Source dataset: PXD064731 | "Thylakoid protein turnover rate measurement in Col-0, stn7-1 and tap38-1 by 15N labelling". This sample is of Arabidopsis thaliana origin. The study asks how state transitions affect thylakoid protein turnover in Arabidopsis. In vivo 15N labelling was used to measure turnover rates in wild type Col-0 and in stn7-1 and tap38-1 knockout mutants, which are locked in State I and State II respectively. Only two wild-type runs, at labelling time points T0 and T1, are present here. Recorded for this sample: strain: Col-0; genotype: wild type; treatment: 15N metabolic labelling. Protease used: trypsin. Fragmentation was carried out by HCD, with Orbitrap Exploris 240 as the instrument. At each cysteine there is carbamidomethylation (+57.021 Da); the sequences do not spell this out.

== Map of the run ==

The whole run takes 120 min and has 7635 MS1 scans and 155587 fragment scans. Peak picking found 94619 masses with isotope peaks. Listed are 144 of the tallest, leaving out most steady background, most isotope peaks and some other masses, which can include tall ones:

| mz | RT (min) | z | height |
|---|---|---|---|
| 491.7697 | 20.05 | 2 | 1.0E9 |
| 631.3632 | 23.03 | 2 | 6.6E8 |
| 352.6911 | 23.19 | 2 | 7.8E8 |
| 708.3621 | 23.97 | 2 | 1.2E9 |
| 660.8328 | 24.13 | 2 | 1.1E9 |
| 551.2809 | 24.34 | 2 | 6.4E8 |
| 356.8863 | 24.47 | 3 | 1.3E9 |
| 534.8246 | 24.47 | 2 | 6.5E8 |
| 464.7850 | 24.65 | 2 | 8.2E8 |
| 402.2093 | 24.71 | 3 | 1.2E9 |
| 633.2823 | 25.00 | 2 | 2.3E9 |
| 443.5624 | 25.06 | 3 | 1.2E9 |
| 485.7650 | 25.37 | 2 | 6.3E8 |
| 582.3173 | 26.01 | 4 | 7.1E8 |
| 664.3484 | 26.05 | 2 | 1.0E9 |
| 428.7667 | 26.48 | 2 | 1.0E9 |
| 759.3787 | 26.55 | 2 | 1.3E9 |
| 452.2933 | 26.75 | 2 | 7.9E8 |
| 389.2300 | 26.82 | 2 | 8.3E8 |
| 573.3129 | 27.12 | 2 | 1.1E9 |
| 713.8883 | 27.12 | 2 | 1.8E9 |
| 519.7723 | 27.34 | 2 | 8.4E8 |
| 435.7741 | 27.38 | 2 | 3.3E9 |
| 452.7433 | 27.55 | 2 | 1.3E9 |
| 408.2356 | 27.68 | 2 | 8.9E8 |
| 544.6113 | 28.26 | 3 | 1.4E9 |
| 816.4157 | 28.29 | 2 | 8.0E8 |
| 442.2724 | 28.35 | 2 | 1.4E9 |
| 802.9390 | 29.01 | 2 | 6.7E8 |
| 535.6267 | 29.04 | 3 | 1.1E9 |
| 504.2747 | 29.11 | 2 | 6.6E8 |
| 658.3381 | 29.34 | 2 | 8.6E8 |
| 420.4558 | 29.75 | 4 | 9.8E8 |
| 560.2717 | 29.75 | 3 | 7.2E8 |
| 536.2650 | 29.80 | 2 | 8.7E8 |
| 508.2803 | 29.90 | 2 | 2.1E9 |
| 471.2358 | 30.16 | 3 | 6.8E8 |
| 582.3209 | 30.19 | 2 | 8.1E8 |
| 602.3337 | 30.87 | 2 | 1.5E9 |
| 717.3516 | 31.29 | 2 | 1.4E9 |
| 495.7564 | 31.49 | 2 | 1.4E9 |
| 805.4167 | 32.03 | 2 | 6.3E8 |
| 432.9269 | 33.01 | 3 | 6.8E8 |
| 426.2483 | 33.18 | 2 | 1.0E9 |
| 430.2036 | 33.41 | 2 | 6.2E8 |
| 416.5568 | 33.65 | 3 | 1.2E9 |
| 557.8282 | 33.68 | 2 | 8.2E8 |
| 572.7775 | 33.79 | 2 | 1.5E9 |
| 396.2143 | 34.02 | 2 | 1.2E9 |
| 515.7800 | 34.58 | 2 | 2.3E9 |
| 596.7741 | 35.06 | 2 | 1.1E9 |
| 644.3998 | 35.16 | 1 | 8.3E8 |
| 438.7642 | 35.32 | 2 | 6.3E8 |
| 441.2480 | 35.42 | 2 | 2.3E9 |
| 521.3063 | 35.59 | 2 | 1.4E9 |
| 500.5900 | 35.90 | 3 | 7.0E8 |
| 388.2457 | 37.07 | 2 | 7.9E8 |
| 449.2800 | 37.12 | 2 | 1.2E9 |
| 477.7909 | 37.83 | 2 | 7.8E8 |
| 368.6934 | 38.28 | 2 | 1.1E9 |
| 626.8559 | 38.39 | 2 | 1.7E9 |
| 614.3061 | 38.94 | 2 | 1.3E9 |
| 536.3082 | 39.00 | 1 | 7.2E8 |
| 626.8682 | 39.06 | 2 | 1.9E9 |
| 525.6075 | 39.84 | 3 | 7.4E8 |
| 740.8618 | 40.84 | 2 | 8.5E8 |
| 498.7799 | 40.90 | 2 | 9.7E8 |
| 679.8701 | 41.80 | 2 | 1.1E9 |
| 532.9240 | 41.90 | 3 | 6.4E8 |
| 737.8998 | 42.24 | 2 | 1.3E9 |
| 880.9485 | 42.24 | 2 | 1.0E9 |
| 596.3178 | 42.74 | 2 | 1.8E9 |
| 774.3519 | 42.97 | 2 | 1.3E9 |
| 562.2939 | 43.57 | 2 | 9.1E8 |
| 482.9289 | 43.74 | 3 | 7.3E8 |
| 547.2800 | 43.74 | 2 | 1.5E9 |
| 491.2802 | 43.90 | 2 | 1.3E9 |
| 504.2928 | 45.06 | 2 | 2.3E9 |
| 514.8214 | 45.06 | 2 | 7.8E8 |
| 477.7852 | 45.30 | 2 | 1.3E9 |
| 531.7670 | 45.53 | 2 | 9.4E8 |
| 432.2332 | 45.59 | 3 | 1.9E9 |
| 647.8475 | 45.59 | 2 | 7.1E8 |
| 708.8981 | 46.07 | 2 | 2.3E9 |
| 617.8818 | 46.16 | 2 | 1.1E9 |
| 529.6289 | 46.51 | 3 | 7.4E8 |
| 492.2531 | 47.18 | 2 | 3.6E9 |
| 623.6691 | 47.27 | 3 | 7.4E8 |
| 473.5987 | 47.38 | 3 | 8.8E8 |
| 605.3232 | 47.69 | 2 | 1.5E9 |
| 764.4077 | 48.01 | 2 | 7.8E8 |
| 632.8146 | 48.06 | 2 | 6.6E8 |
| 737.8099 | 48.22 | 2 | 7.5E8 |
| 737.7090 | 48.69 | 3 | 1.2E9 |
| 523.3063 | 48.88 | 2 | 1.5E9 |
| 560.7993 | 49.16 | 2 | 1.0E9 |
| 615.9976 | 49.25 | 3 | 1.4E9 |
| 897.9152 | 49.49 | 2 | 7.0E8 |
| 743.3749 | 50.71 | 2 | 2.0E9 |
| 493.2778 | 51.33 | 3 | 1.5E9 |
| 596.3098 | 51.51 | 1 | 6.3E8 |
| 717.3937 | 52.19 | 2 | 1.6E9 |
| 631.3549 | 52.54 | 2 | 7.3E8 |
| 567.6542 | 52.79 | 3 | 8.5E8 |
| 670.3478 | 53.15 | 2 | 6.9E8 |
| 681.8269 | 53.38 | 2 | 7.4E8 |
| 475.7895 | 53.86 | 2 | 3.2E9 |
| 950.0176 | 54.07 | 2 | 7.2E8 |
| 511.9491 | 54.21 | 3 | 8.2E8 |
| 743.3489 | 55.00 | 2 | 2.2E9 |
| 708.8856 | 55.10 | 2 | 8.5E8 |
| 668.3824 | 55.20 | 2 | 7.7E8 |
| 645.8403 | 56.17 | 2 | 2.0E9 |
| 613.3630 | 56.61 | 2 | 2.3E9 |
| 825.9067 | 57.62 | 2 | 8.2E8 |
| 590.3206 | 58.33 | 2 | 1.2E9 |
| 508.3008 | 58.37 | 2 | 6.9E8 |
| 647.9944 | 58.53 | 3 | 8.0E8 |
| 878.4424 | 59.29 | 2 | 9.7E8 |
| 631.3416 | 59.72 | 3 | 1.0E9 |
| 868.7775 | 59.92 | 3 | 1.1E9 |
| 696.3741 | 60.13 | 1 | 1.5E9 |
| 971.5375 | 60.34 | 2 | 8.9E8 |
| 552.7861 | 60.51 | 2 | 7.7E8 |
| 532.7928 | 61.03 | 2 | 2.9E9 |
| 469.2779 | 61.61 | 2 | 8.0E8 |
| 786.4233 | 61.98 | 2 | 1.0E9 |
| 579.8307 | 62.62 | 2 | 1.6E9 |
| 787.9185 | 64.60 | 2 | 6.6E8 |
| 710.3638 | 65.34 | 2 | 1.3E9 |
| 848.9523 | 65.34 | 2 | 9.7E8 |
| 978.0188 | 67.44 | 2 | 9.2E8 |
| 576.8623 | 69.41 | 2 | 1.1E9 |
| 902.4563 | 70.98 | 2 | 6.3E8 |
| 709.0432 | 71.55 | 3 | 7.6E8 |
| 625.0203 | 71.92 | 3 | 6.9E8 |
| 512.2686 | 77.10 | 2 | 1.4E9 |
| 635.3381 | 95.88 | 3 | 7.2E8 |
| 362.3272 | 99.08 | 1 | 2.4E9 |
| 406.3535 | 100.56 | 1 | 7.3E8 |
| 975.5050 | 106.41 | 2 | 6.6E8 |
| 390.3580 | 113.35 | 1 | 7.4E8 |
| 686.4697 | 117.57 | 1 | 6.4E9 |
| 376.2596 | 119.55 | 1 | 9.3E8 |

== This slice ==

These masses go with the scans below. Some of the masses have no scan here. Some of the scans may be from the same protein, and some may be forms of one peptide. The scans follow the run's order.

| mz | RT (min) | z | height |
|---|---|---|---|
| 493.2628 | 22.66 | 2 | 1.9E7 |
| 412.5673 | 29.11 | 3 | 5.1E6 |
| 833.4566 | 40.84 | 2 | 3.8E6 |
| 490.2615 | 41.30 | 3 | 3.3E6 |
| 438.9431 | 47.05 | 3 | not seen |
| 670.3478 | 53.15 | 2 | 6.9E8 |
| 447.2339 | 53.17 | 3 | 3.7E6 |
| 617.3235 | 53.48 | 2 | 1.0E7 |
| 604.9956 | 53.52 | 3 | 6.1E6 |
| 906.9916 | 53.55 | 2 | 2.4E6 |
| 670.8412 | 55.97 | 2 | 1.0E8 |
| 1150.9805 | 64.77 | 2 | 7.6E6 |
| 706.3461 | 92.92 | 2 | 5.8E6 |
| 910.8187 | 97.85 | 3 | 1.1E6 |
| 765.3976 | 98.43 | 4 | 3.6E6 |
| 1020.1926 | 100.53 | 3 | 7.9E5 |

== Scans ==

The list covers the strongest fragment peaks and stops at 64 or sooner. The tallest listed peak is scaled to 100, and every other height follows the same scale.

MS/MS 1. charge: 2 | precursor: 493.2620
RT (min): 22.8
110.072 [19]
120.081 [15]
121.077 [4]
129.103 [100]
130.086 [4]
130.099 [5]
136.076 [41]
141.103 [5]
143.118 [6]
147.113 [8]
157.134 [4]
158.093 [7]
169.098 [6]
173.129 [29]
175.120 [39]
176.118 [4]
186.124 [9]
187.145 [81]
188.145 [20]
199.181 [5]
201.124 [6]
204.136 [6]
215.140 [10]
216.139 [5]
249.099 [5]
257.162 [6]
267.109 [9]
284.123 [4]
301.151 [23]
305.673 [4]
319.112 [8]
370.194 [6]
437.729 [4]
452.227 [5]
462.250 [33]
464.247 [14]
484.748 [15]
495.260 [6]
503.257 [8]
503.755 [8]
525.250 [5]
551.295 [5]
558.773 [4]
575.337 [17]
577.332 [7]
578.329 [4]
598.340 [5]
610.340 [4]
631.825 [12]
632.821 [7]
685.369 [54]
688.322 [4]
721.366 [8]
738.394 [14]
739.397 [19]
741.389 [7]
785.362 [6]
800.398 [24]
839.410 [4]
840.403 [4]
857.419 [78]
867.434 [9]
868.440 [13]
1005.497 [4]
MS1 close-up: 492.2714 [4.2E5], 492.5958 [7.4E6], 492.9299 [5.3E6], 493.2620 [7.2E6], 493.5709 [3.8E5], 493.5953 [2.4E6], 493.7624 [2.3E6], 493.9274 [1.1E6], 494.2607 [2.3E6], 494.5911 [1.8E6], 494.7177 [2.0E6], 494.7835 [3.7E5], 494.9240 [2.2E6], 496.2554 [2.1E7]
Identified fragments: y1 = 175.120, y4 = 598.340, y5 = 685.369, y6 = 800.398, y7 = 857.419, b2 = 186.124, b3 = 301.151, y1-NH3 = 158.093, y7-H2O = 839.410, b2-NH3 = 169.098, b3-NH3 = 284.123, precursor-NH3^2 = 484.748, imm(F) = 120.081, imm(Y) = 136.076
Call: KGN[Deamidated]SYFLR, 0.99
Protein: ATP synthase gamma chain 1, chloroplastic (ATPC1, Q01908)

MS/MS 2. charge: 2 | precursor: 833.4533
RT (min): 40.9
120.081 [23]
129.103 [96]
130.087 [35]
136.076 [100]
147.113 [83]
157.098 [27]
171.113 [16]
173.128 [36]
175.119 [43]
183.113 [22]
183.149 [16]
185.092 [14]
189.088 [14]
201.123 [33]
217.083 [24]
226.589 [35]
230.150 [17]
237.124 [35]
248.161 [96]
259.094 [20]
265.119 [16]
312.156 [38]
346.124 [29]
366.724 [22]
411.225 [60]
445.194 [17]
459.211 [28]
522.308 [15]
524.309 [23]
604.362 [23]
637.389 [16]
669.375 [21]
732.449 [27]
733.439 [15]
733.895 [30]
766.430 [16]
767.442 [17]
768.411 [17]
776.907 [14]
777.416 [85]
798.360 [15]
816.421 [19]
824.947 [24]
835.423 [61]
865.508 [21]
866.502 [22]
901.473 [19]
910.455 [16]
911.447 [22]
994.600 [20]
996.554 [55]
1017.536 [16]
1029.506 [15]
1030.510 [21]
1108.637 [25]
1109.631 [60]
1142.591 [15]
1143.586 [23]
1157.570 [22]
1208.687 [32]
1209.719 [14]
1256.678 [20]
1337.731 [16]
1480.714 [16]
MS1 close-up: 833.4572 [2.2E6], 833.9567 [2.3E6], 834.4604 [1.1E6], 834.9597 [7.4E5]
Identified fragments: y1 = 147.113, y2 = 248.161, y3 = 411.225, y4 = 524.309, y5 = 637.389, y6 = 766.430, y7 = 865.508, y9 = 1108.637, y13^2 = 776.907, b2 = 201.123, b4 = 459.211, b9 = 1029.506, b10 = 1142.591, y1-H2O = 129.103, y1-NH3 = 130.087, y2-H2O = 230.150, y13-NH3^2 = 768.411, b2-H2O = 183.113, b3-H2O = 312.156, a2 = 173.128, precursor-NH3^2 = 824.947, internal-SEE = 346.124, internal-SEEV = 445.194, imm(Y) = 136.076
Call: ISEEVDKVELLYTK, 0.99
Protein: ATP synthase gamma chain 1, chloroplastic (ATPC1, Q01908)

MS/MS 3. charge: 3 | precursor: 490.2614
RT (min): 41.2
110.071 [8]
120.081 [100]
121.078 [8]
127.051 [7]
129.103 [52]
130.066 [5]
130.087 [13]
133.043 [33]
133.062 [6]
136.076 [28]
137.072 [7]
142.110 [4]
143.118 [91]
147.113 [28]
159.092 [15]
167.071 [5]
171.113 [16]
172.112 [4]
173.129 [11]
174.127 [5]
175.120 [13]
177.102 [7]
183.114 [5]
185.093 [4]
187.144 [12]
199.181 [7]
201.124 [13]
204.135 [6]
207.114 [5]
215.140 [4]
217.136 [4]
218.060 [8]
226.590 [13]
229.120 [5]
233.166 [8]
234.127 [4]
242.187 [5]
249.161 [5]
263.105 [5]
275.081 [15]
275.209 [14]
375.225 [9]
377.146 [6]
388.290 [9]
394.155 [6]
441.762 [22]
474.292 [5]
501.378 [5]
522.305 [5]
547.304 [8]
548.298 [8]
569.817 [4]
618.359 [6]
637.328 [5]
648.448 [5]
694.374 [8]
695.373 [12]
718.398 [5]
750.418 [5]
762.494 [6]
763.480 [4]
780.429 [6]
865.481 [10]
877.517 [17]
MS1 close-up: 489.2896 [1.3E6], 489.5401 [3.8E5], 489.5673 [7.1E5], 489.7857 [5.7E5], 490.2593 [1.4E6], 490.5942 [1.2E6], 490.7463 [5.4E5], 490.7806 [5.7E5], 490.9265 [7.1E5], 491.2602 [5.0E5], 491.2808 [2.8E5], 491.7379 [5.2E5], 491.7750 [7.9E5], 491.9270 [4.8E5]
Identified fragments: y1 = 147.113, y2 = 275.209, y3 = 388.290, y4 = 501.378, y5 = 648.448, y6 = 762.494, y7 = 877.517, y10^2 = 569.817, b2 = 171.113, y1-H2O = 129.103, y1-NH3 = 130.087, a2 = 143.118, internal-CGG = 275.081, internal-FN[Deamidated]N = 377.146, imm(F) = 120.081, imm(C(cam)) = 133.043
Call: GLCGGFN[Deamidated]NFIIKK, 0.55; else GLCGGFNN[Deamidated]FIIKK, 0.40
Positional isomers that this scan does not fully resolve.
Protein: ATP synthase gamma chain 1, chloroplastic (ATPC1, Q01908)

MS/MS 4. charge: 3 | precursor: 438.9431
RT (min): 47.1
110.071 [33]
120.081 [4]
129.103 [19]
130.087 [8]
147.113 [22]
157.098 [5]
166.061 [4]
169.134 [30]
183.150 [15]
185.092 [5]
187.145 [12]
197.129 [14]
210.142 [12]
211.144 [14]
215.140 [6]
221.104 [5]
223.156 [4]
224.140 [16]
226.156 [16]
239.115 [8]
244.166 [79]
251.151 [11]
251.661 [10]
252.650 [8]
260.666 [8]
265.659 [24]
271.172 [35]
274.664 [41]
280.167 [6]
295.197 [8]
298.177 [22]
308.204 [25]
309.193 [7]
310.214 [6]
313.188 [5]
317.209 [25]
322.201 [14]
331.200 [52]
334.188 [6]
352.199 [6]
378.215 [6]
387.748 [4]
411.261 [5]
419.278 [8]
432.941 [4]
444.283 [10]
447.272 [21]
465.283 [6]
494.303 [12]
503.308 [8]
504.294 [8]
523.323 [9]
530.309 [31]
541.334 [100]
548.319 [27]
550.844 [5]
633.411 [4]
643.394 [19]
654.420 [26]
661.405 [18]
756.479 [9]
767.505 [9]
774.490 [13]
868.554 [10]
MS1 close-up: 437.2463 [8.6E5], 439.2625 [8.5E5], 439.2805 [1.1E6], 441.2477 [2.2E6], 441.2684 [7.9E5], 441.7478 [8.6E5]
Identified fragments: y1 = 147.113, y2 = 244.166, y3 = 331.200, y4 = 444.283, y5 = 541.334, y5^2 = 271.172, y6 = 654.420, y7 = 767.505, y8 = 868.554, y9^2 = 503.308, b2 = 197.129, b3 = 310.214, b4 = 447.272, b4^2 = 224.140, b5 = 548.319, b5^2 = 274.664, b6 = 661.405, b7 = 774.490, b7^2 = 387.748, y1-H2O = 129.103, y1-NH3 = 130.087, y2-H2O = 226.156, y3-H2O = 313.188, y3-H2O^2 = 157.098, y5-H2O = 523.323, y9-H2O^2 = 494.303, y10-H2O^2 = 550.844, b5-H2O = 530.309, b5-H2O^2 = 265.659, b6-H2O = 643.394, b6-H2O^2 = 322.201, b7-H2O = 756.479, a2 = 169.134, a4 = 419.278, a6 = 633.411, precursor-H2O^3 = 432.941, internal-LP-CO = 183.150, internal-SP = 185.092, internal-TL-CO = 187.145, internal-LP = 211.144, internal-TL = 215.140, internal-HT-H2O = 221.104, internal-IH-CO = 223.156, internal-HT = 239.115, internal-IH = 251.151, internal-PLS-H2O = 280.167, internal-PLS = 298.177, internal-IHT-H2O = 334.188, internal-IHT = 352.199, internal-LPLS = 411.261, internal-IHTL = 465.283, imm(H) = 110.071
Call: PVIHTLLPLSPK, 0.99
Protein: ATP synthase gamma chain 1, chloroplastic (ATPC1, Q01908)

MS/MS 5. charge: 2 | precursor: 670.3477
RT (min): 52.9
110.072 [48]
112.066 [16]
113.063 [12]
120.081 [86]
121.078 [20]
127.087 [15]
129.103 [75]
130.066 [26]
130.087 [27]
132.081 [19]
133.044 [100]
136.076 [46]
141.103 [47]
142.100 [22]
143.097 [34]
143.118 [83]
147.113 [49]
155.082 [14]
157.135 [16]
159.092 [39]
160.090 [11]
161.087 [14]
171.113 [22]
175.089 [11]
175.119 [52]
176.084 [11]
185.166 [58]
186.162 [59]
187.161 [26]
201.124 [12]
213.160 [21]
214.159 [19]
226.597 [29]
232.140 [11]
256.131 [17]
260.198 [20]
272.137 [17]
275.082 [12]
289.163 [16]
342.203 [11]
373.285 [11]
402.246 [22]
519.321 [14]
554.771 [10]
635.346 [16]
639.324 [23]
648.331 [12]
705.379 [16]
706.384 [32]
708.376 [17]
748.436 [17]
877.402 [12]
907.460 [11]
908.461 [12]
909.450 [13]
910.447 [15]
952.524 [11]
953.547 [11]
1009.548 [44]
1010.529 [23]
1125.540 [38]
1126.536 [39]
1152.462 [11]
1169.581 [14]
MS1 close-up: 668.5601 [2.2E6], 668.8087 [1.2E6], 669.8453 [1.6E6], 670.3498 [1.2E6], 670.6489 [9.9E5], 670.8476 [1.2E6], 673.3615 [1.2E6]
Identified fragments: y1 = 147.113, y2 = 260.198, y3 = 373.285, y6 = 748.436, y8 = 952.524, y9 = 1009.548, y10 = 1169.581, b2 = 171.113, y1-H2O = 129.103, y1-NH3 = 130.087, a2 = 143.118, internal-CGG = 275.082, imm(F) = 120.081, imm(C(cam)) = 133.044
Call: GLCGGFNNFIIK, 0.99
Protein: ATP synthase gamma chain 1, chloroplastic (ATPC1, Q01908)

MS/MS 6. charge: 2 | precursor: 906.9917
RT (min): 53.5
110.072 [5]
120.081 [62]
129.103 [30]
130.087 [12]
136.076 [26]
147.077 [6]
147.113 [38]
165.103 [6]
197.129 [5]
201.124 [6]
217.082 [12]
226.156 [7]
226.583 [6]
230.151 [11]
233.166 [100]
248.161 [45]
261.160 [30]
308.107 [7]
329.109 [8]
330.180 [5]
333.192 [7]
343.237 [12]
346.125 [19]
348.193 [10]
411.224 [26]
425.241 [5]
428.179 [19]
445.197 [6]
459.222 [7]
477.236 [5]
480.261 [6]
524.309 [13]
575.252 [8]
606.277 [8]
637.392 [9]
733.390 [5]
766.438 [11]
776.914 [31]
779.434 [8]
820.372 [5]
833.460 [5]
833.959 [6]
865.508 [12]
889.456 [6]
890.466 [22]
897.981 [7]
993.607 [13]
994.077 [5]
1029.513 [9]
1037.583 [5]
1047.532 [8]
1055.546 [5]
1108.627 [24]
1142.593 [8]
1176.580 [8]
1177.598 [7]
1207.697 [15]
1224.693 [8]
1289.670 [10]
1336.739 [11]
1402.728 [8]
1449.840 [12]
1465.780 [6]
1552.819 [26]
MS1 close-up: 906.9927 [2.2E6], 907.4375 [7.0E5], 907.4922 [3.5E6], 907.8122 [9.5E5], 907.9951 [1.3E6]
Relative to scan 2, the neutral mass is about 147.08 Da heavier. Shared peaks include scan 2's y2, y3, y4, y5, y6, y7, y9 and y13^2. Shifted by that mass: that scan's b2 to 348.193 (b3 here), b4 to 606.277 (b5 here), b9 to 1176.580 (b10 here), b10 to 1289.670 (b11 here).
Identified fragments: y1 = 147.113, y2 = 248.161, y3 = 411.224, y4 = 524.309, y5 = 637.392, y6 = 766.438, y7 = 865.508, y8 = 993.607, y9 = 1108.627, y10 = 1207.697, y11 = 1336.739, y12 = 1465.780, y12^2 = 733.390, y13 = 1552.819, y13^2 = 776.914, y14^2 = 833.460, b2 = 261.160, b3 = 348.193, b4 = 477.236, b5 = 606.277, b7 = 820.372, b9 = 1047.532, b10 = 1176.580, b11 = 1289.670, y1-H2O = 129.103, y1-NH3 = 130.087, y2-H2O = 230.151, b3-H2O = 330.180, b4-H2O = 459.222, a2 = 233.166, precursor-H2O^2 = 897.981, internal-IS = 201.124, internal-SE = 217.082, internal-SEE = 346.125, internal-SEEV = 445.197, imm(F) = 120.081, imm(Y) = 136.076, y14^2 isotope = 833.959
Call: FISEEVDKVELLYTK, 0.99
Protein: ATP synthase gamma chain 1, chloroplastic (ATPC1, Q01908)

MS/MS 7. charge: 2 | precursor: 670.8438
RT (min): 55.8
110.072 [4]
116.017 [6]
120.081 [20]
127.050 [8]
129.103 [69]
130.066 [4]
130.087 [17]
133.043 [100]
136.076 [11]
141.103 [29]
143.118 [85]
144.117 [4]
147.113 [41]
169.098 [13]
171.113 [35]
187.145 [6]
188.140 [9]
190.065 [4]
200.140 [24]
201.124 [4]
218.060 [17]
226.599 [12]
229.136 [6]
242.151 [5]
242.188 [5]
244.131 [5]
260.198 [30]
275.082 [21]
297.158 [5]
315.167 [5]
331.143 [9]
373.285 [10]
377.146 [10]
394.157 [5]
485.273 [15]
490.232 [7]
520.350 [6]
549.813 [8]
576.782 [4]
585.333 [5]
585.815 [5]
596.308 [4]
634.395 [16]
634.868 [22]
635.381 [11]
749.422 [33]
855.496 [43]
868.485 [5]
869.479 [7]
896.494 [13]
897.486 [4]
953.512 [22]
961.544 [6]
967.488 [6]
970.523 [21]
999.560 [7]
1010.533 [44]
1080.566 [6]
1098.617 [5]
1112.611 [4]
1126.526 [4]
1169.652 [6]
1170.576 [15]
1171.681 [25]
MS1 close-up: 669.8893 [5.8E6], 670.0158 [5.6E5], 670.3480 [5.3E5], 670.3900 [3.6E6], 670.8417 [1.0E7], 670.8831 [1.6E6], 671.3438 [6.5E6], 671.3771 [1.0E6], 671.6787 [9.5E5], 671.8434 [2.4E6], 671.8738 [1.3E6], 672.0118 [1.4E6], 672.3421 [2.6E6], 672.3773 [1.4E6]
Relative to scan 5, this peptide measures about 0.99 Da heavier. Recurring here: that scan's b2, y1, y2 and y3. Moved by the same mass: that scan's y6 to 749.422, y8 to 953.512, y9 to 1010.533, y10 to 1170.576.
Identified fragments: y1 = 147.113, y2 = 260.198, y3 = 373.285, y4 = 520.350, y5 = 634.395, y6 = 749.422, y7 = 896.494, y8 = 953.512, y9 = 1010.533, y10 = 1170.576, b2 = 171.113, b3 = 331.143, y1-H2O = 129.103, y1-NH3 = 130.087, y2-H2O = 242.188, a2 = 143.118, internal-CGG = 275.082, internal-FN[Deamidated]N = 377.146, internal-N[Deamidated]NFI = 490.232, imm(F) = 120.081, imm(C(cam)) = 133.043
Call: GLCGGFN[Deamidated]NFIIK, 0.70; else GLCGGFNN[Deamidated]FIIK, 0.30
Positional isomers that this scan does not fully resolve.
Protein: ATP synthase gamma chain 1, chloroplastic (ATPC1, Q01908)

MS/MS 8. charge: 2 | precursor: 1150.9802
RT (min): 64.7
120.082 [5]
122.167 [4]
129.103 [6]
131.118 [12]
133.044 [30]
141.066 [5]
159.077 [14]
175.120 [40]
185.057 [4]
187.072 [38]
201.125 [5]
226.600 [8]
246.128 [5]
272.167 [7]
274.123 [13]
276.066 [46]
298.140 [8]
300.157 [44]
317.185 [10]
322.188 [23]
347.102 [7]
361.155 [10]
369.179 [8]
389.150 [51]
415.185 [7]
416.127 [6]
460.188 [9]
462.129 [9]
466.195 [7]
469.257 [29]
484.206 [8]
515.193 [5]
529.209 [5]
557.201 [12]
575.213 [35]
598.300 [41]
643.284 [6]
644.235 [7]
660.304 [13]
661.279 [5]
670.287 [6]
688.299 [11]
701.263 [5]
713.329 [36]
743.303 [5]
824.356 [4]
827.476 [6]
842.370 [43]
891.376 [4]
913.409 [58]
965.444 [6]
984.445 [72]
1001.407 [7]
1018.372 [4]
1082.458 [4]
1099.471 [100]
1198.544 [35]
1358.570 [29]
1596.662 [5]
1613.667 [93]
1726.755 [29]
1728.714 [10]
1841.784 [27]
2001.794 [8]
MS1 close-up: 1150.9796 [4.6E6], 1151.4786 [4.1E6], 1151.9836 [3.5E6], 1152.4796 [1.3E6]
Identified fragments: y1 = 175.120, y2 = 322.188, y3 = 469.257, y4 = 598.300, y5 = 713.329, y6 = 842.370, y7 = 913.409, y8 = 984.445, y9 = 1099.471, y10 = 1198.544, y11 = 1358.570, y14 = 1613.667, y15 = 1726.755, y16 = 1841.784, y17 = 2001.794, y17^2 = 1001.407, b2 = 187.072, b3 = 300.157, b4 = 460.188, b5 = 575.213, b6 = 688.299, y6-H2O = 824.356, b5-H2O = 557.201, b6-H2O = 670.287, a2 = 159.077, a6 = 660.304, internal-IC-CO = 246.128, internal-IC = 274.123, internal-CD = 276.066, internal-TCV = 361.155, internal-IN[Ammonia-loss]GT = 369.179, internal-ICD = 389.150, internal-N[Ammonia-loss]GTC = 416.127, imm(F) = 120.082, imm(C(cam)) = 133.044
Call: GEICDIN[Ammonia-loss]GTCVDAAEDEFFR, 0.70
Protein: ATP synthase gamma chain 1, chloroplastic (ATPC1, Q01908), if the peptide is right

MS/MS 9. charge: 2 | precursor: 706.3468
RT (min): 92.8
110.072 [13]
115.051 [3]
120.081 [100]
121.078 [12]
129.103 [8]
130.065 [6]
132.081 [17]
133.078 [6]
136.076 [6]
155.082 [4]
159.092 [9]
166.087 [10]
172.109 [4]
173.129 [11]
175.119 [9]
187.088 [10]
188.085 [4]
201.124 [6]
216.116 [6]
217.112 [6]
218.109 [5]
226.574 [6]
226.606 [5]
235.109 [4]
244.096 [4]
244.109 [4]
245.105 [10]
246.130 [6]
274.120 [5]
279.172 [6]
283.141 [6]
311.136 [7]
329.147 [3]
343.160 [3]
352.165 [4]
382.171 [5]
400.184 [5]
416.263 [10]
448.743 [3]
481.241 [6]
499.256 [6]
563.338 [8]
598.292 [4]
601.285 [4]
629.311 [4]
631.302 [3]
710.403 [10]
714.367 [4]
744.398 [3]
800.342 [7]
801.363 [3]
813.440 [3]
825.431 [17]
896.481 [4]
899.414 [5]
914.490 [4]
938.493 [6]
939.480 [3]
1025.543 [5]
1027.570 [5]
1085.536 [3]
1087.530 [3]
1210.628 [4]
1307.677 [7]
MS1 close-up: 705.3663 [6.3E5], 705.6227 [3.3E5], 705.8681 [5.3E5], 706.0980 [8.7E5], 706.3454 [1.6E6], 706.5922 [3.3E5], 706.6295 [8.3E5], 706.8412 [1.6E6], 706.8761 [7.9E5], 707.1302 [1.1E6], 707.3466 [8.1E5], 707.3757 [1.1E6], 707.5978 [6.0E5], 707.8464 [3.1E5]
Identified fragments: y1 = 166.087, y2 = 279.172, b3 = 329.147, b4 = 400.184, b5 = 499.256, b8 = 800.342, b9 = 899.414, b3-H2O = 311.136, b4-H2O = 382.171, b5-H2O = 481.241, imm(F) = 120.081
Call: EAQAVADDVFSLF, 0.99
Protein: ATP synthase gamma chain 1, chloroplastic (ATPC1, Q01908)

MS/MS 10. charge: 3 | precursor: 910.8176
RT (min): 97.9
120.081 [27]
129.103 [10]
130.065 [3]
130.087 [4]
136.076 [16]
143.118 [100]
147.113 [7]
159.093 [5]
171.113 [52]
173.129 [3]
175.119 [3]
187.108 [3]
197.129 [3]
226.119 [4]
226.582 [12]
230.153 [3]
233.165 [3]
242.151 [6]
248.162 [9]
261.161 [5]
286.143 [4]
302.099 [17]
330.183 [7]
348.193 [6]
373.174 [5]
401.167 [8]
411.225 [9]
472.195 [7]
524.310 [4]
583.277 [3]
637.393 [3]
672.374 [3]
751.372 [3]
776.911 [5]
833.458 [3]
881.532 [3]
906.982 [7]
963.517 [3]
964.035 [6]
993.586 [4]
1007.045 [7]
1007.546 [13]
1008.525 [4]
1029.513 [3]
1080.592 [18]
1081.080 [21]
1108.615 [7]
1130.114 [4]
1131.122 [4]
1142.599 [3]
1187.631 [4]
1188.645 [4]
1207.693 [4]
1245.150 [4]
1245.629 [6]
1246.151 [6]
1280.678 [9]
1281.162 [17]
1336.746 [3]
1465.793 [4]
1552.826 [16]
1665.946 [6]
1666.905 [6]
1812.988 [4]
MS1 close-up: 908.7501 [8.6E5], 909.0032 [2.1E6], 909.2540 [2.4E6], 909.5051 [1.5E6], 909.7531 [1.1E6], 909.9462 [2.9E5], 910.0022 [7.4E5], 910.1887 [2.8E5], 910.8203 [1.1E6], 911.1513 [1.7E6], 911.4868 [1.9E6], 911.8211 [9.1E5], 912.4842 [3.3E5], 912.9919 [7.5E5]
Compared with scan 6, this peptide measures about 917.46 Da heavier. The peaks in common include scan 6's y8, y9, y10, y11, y12, y13, y13^2 and y14^2.
Identified fragments: y1 = 147.113, y2 = 248.162, y3 = 411.225, y4 = 524.310, y5 = 637.393, y8 = 993.586, y9 = 1108.615, y10 = 1207.693, y11 = 1336.746, y12 = 1465.793, y13 = 1552.826, y13^2 = 776.911, y14^2 = 833.458, y15 = 1812.988, y15^2 = 906.982, y16^2 = 963.517, y17^2 = 1007.045, y18^2 = 1080.592, y19^2 = 1130.114, y20^2 = 1187.631, y21^2 = 1245.150, y22^2 = 1280.678, b2 = 171.113, b3 = 242.151, b5 = 472.195, y1-H2O = 129.103, y1-NH3 = 130.087, y2-H2O = 230.153, a2 = 143.118, internal-LF-CO = 233.165, internal-LF = 261.161, internal-VAD = 286.143, internal-ADD = 302.099, internal-FSL-H2O = 330.183, internal-FSL = 348.193, internal-VADD = 401.167, imm(F) = 120.081, imm(Y) = 136.076, y17^2 isotope = 1007.546
Call: AVADDVFSLFISEEVDKVELLYTK, 0.99
Protein: ATP synthase gamma chain 1, chloroplastic (ATPC1, Q01908)

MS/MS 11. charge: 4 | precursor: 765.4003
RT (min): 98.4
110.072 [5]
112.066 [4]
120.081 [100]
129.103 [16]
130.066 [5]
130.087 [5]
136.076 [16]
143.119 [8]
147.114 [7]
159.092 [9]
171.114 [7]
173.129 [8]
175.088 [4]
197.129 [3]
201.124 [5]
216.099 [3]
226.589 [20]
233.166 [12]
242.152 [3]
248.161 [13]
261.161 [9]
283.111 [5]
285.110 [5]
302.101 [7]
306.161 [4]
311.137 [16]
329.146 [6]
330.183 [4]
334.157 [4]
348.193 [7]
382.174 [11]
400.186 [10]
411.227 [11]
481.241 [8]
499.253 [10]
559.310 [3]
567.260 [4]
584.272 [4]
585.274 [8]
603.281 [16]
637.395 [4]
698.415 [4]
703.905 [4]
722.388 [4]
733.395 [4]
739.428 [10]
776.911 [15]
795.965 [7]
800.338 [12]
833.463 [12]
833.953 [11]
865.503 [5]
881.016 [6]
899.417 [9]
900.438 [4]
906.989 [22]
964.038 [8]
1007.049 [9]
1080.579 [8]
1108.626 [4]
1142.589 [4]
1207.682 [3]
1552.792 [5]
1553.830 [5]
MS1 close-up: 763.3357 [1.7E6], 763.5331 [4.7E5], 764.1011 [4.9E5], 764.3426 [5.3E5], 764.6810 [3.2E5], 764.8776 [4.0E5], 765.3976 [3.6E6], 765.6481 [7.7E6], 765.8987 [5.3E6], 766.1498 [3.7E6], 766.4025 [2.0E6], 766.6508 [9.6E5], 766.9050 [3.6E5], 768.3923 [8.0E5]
Against scan 10, this peptide measures about 328.14 Da heavier. Shared peaks include that scan's y9, y10, y13, y13^2, y14^2, y15^2, y17^2 and y18^2. Moved by the same mass: that scan's b2 to 499.253 (b5 here), b5 to 800.338 (b8 here).
Identified fragments: y1 = 147.114, y2 = 248.161, y3 = 411.227, y5 = 637.395, y7 = 865.503, y9 = 1108.626, y10 = 1207.682, y12^2 = 733.395, y13 = 1552.792, y13^2 = 776.911, y14^2 = 833.463, y15^2 = 906.989, y17^2 = 1007.049, y18^2 = 1080.579, b3 = 329.146, b4 = 400.186, b5 = 499.253, b8 = 800.338, b9 = 899.417, y1-H2O = 129.103, y1-NH3 = 130.087, b3-H2O = 311.137, b4-H2O = 382.174, b5-H2O = 481.241, internal-AV-CO = 143.119, internal-AV = 171.114, internal-SL-CO = 173.129, internal-SL = 201.124, internal-LF-CO = 233.166, internal-AVA = 242.152, internal-LF = 261.161, internal-ADD = 302.101, internal-FSL-H2O = 330.183, internal-FSL = 348.193, imm(F) = 120.081, imm(Y) = 136.076
Call: EAQAVADDVFSLFISEEVDKVELLYTK, 0.99
Protein: ATP synthase gamma chain 1, chloroplastic (ATPC1, Q01908)

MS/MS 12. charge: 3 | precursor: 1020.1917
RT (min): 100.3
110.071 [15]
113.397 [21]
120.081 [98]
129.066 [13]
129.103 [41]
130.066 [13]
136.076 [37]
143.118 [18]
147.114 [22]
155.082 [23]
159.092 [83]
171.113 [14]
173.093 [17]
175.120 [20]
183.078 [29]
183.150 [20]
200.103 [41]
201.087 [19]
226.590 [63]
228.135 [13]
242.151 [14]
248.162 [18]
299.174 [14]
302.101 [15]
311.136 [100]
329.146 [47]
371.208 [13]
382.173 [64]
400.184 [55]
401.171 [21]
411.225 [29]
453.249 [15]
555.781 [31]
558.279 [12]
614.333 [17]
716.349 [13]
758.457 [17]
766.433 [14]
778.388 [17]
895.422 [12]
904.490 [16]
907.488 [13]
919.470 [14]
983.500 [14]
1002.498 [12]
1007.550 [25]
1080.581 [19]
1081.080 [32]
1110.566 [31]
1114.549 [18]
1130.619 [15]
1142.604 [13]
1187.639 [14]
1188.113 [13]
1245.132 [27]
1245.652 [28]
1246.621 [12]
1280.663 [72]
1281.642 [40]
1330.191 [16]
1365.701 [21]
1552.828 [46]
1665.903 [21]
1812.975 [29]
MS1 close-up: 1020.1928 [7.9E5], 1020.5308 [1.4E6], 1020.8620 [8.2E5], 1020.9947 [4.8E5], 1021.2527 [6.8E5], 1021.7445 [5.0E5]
Same neutral mass as scan 11, in a different charge state, but 2 min later. Recurring here: scan 11's b3, b4, y1, y2, y3 and y18^2.
Identified fragments: y1 = 147.114, y2 = 248.162, y3 = 411.225, y6 = 766.433, y13 = 1552.828, y14 = 1665.903, y15 = 1812.975, y18^2 = 1080.581, y20^2 = 1187.639, y21^2 = 1245.132, y22^2 = 1280.663, y23^2 = 1330.191, y24^2 = 1365.701, b2 = 201.087, b3 = 329.146, b4 = 400.184, y1-H2O = 129.103, b2-H2O = 183.078, b3-H2O = 311.136, b4-H2O = 382.173, a2 = 173.093, internal-AV-CO = 143.118, internal-AV = 171.113, internal-AQ = 200.103, internal-AVA = 242.151, internal-QAV = 299.174, internal-ADD = 302.101, internal-VADD = 401.171, imm(F) = 120.081, imm(Y) = 136.076, y18^2 isotope = 1081.080
Call: EAQAVADDVFSLFISEEVDKVELLYTK, 0.99
Protein: ATP synthase gamma chain 1, chloroplastic (ATPC1, Q01908)

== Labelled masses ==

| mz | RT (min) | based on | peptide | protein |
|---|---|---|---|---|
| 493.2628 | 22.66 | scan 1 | KGN[Deamidated]SYFLR | ATPC1 |
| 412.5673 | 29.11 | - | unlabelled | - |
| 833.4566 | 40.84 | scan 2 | ISEEVDKVELLYTK | ATPC1 |
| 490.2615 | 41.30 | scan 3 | GLCGGFN[Deamidated]NFIIKK (site uncertain) | ATPC1 |
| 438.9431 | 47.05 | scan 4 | PVIHTLLPLSPK | ATPC1 |
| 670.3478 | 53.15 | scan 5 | GLCGGFNNFIIK | ATPC1 |
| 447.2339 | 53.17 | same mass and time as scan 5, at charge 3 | GLCGGFNNFIIK | ATPC1 |
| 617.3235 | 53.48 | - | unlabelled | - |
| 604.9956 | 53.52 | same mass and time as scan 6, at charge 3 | FISEEVDKVELLYTK | ATPC1 |
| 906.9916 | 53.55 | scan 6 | FISEEVDKVELLYTK | ATPC1 |
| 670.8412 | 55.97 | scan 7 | GLCGGFN[Deamidated]NFIIK (site uncertain) | ATPC1 |
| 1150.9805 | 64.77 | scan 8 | GEICDIN[Ammonia-loss]GTCVDAAEDEFFR (uncertain) | ATPC1, if the peptide is right |
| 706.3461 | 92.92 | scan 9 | EAQAVADDVFSLF | ATPC1 |
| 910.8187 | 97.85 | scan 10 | AVADDVFSLFISEEVDKVELLYTK | ATPC1 |
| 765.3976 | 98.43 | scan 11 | EAQAVADDVFSLFISEEVDKVELLYTK | ATPC1 |
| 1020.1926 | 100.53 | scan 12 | EAQAVADDVFSLFISEEVDKVELLYTK | ATPC1 |

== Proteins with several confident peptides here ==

- Scans 1, 2, 3, 4, 5, 6, 7, 9, 10, 11 and 12: 9 peptides of ATP synthase gamma chain 1, chloroplastic (ATPC1, Q01908). These scans cover residues 137-149, 172-179, 199-225 and 234-245 of its 373 residues. Scan 8 may belong here too.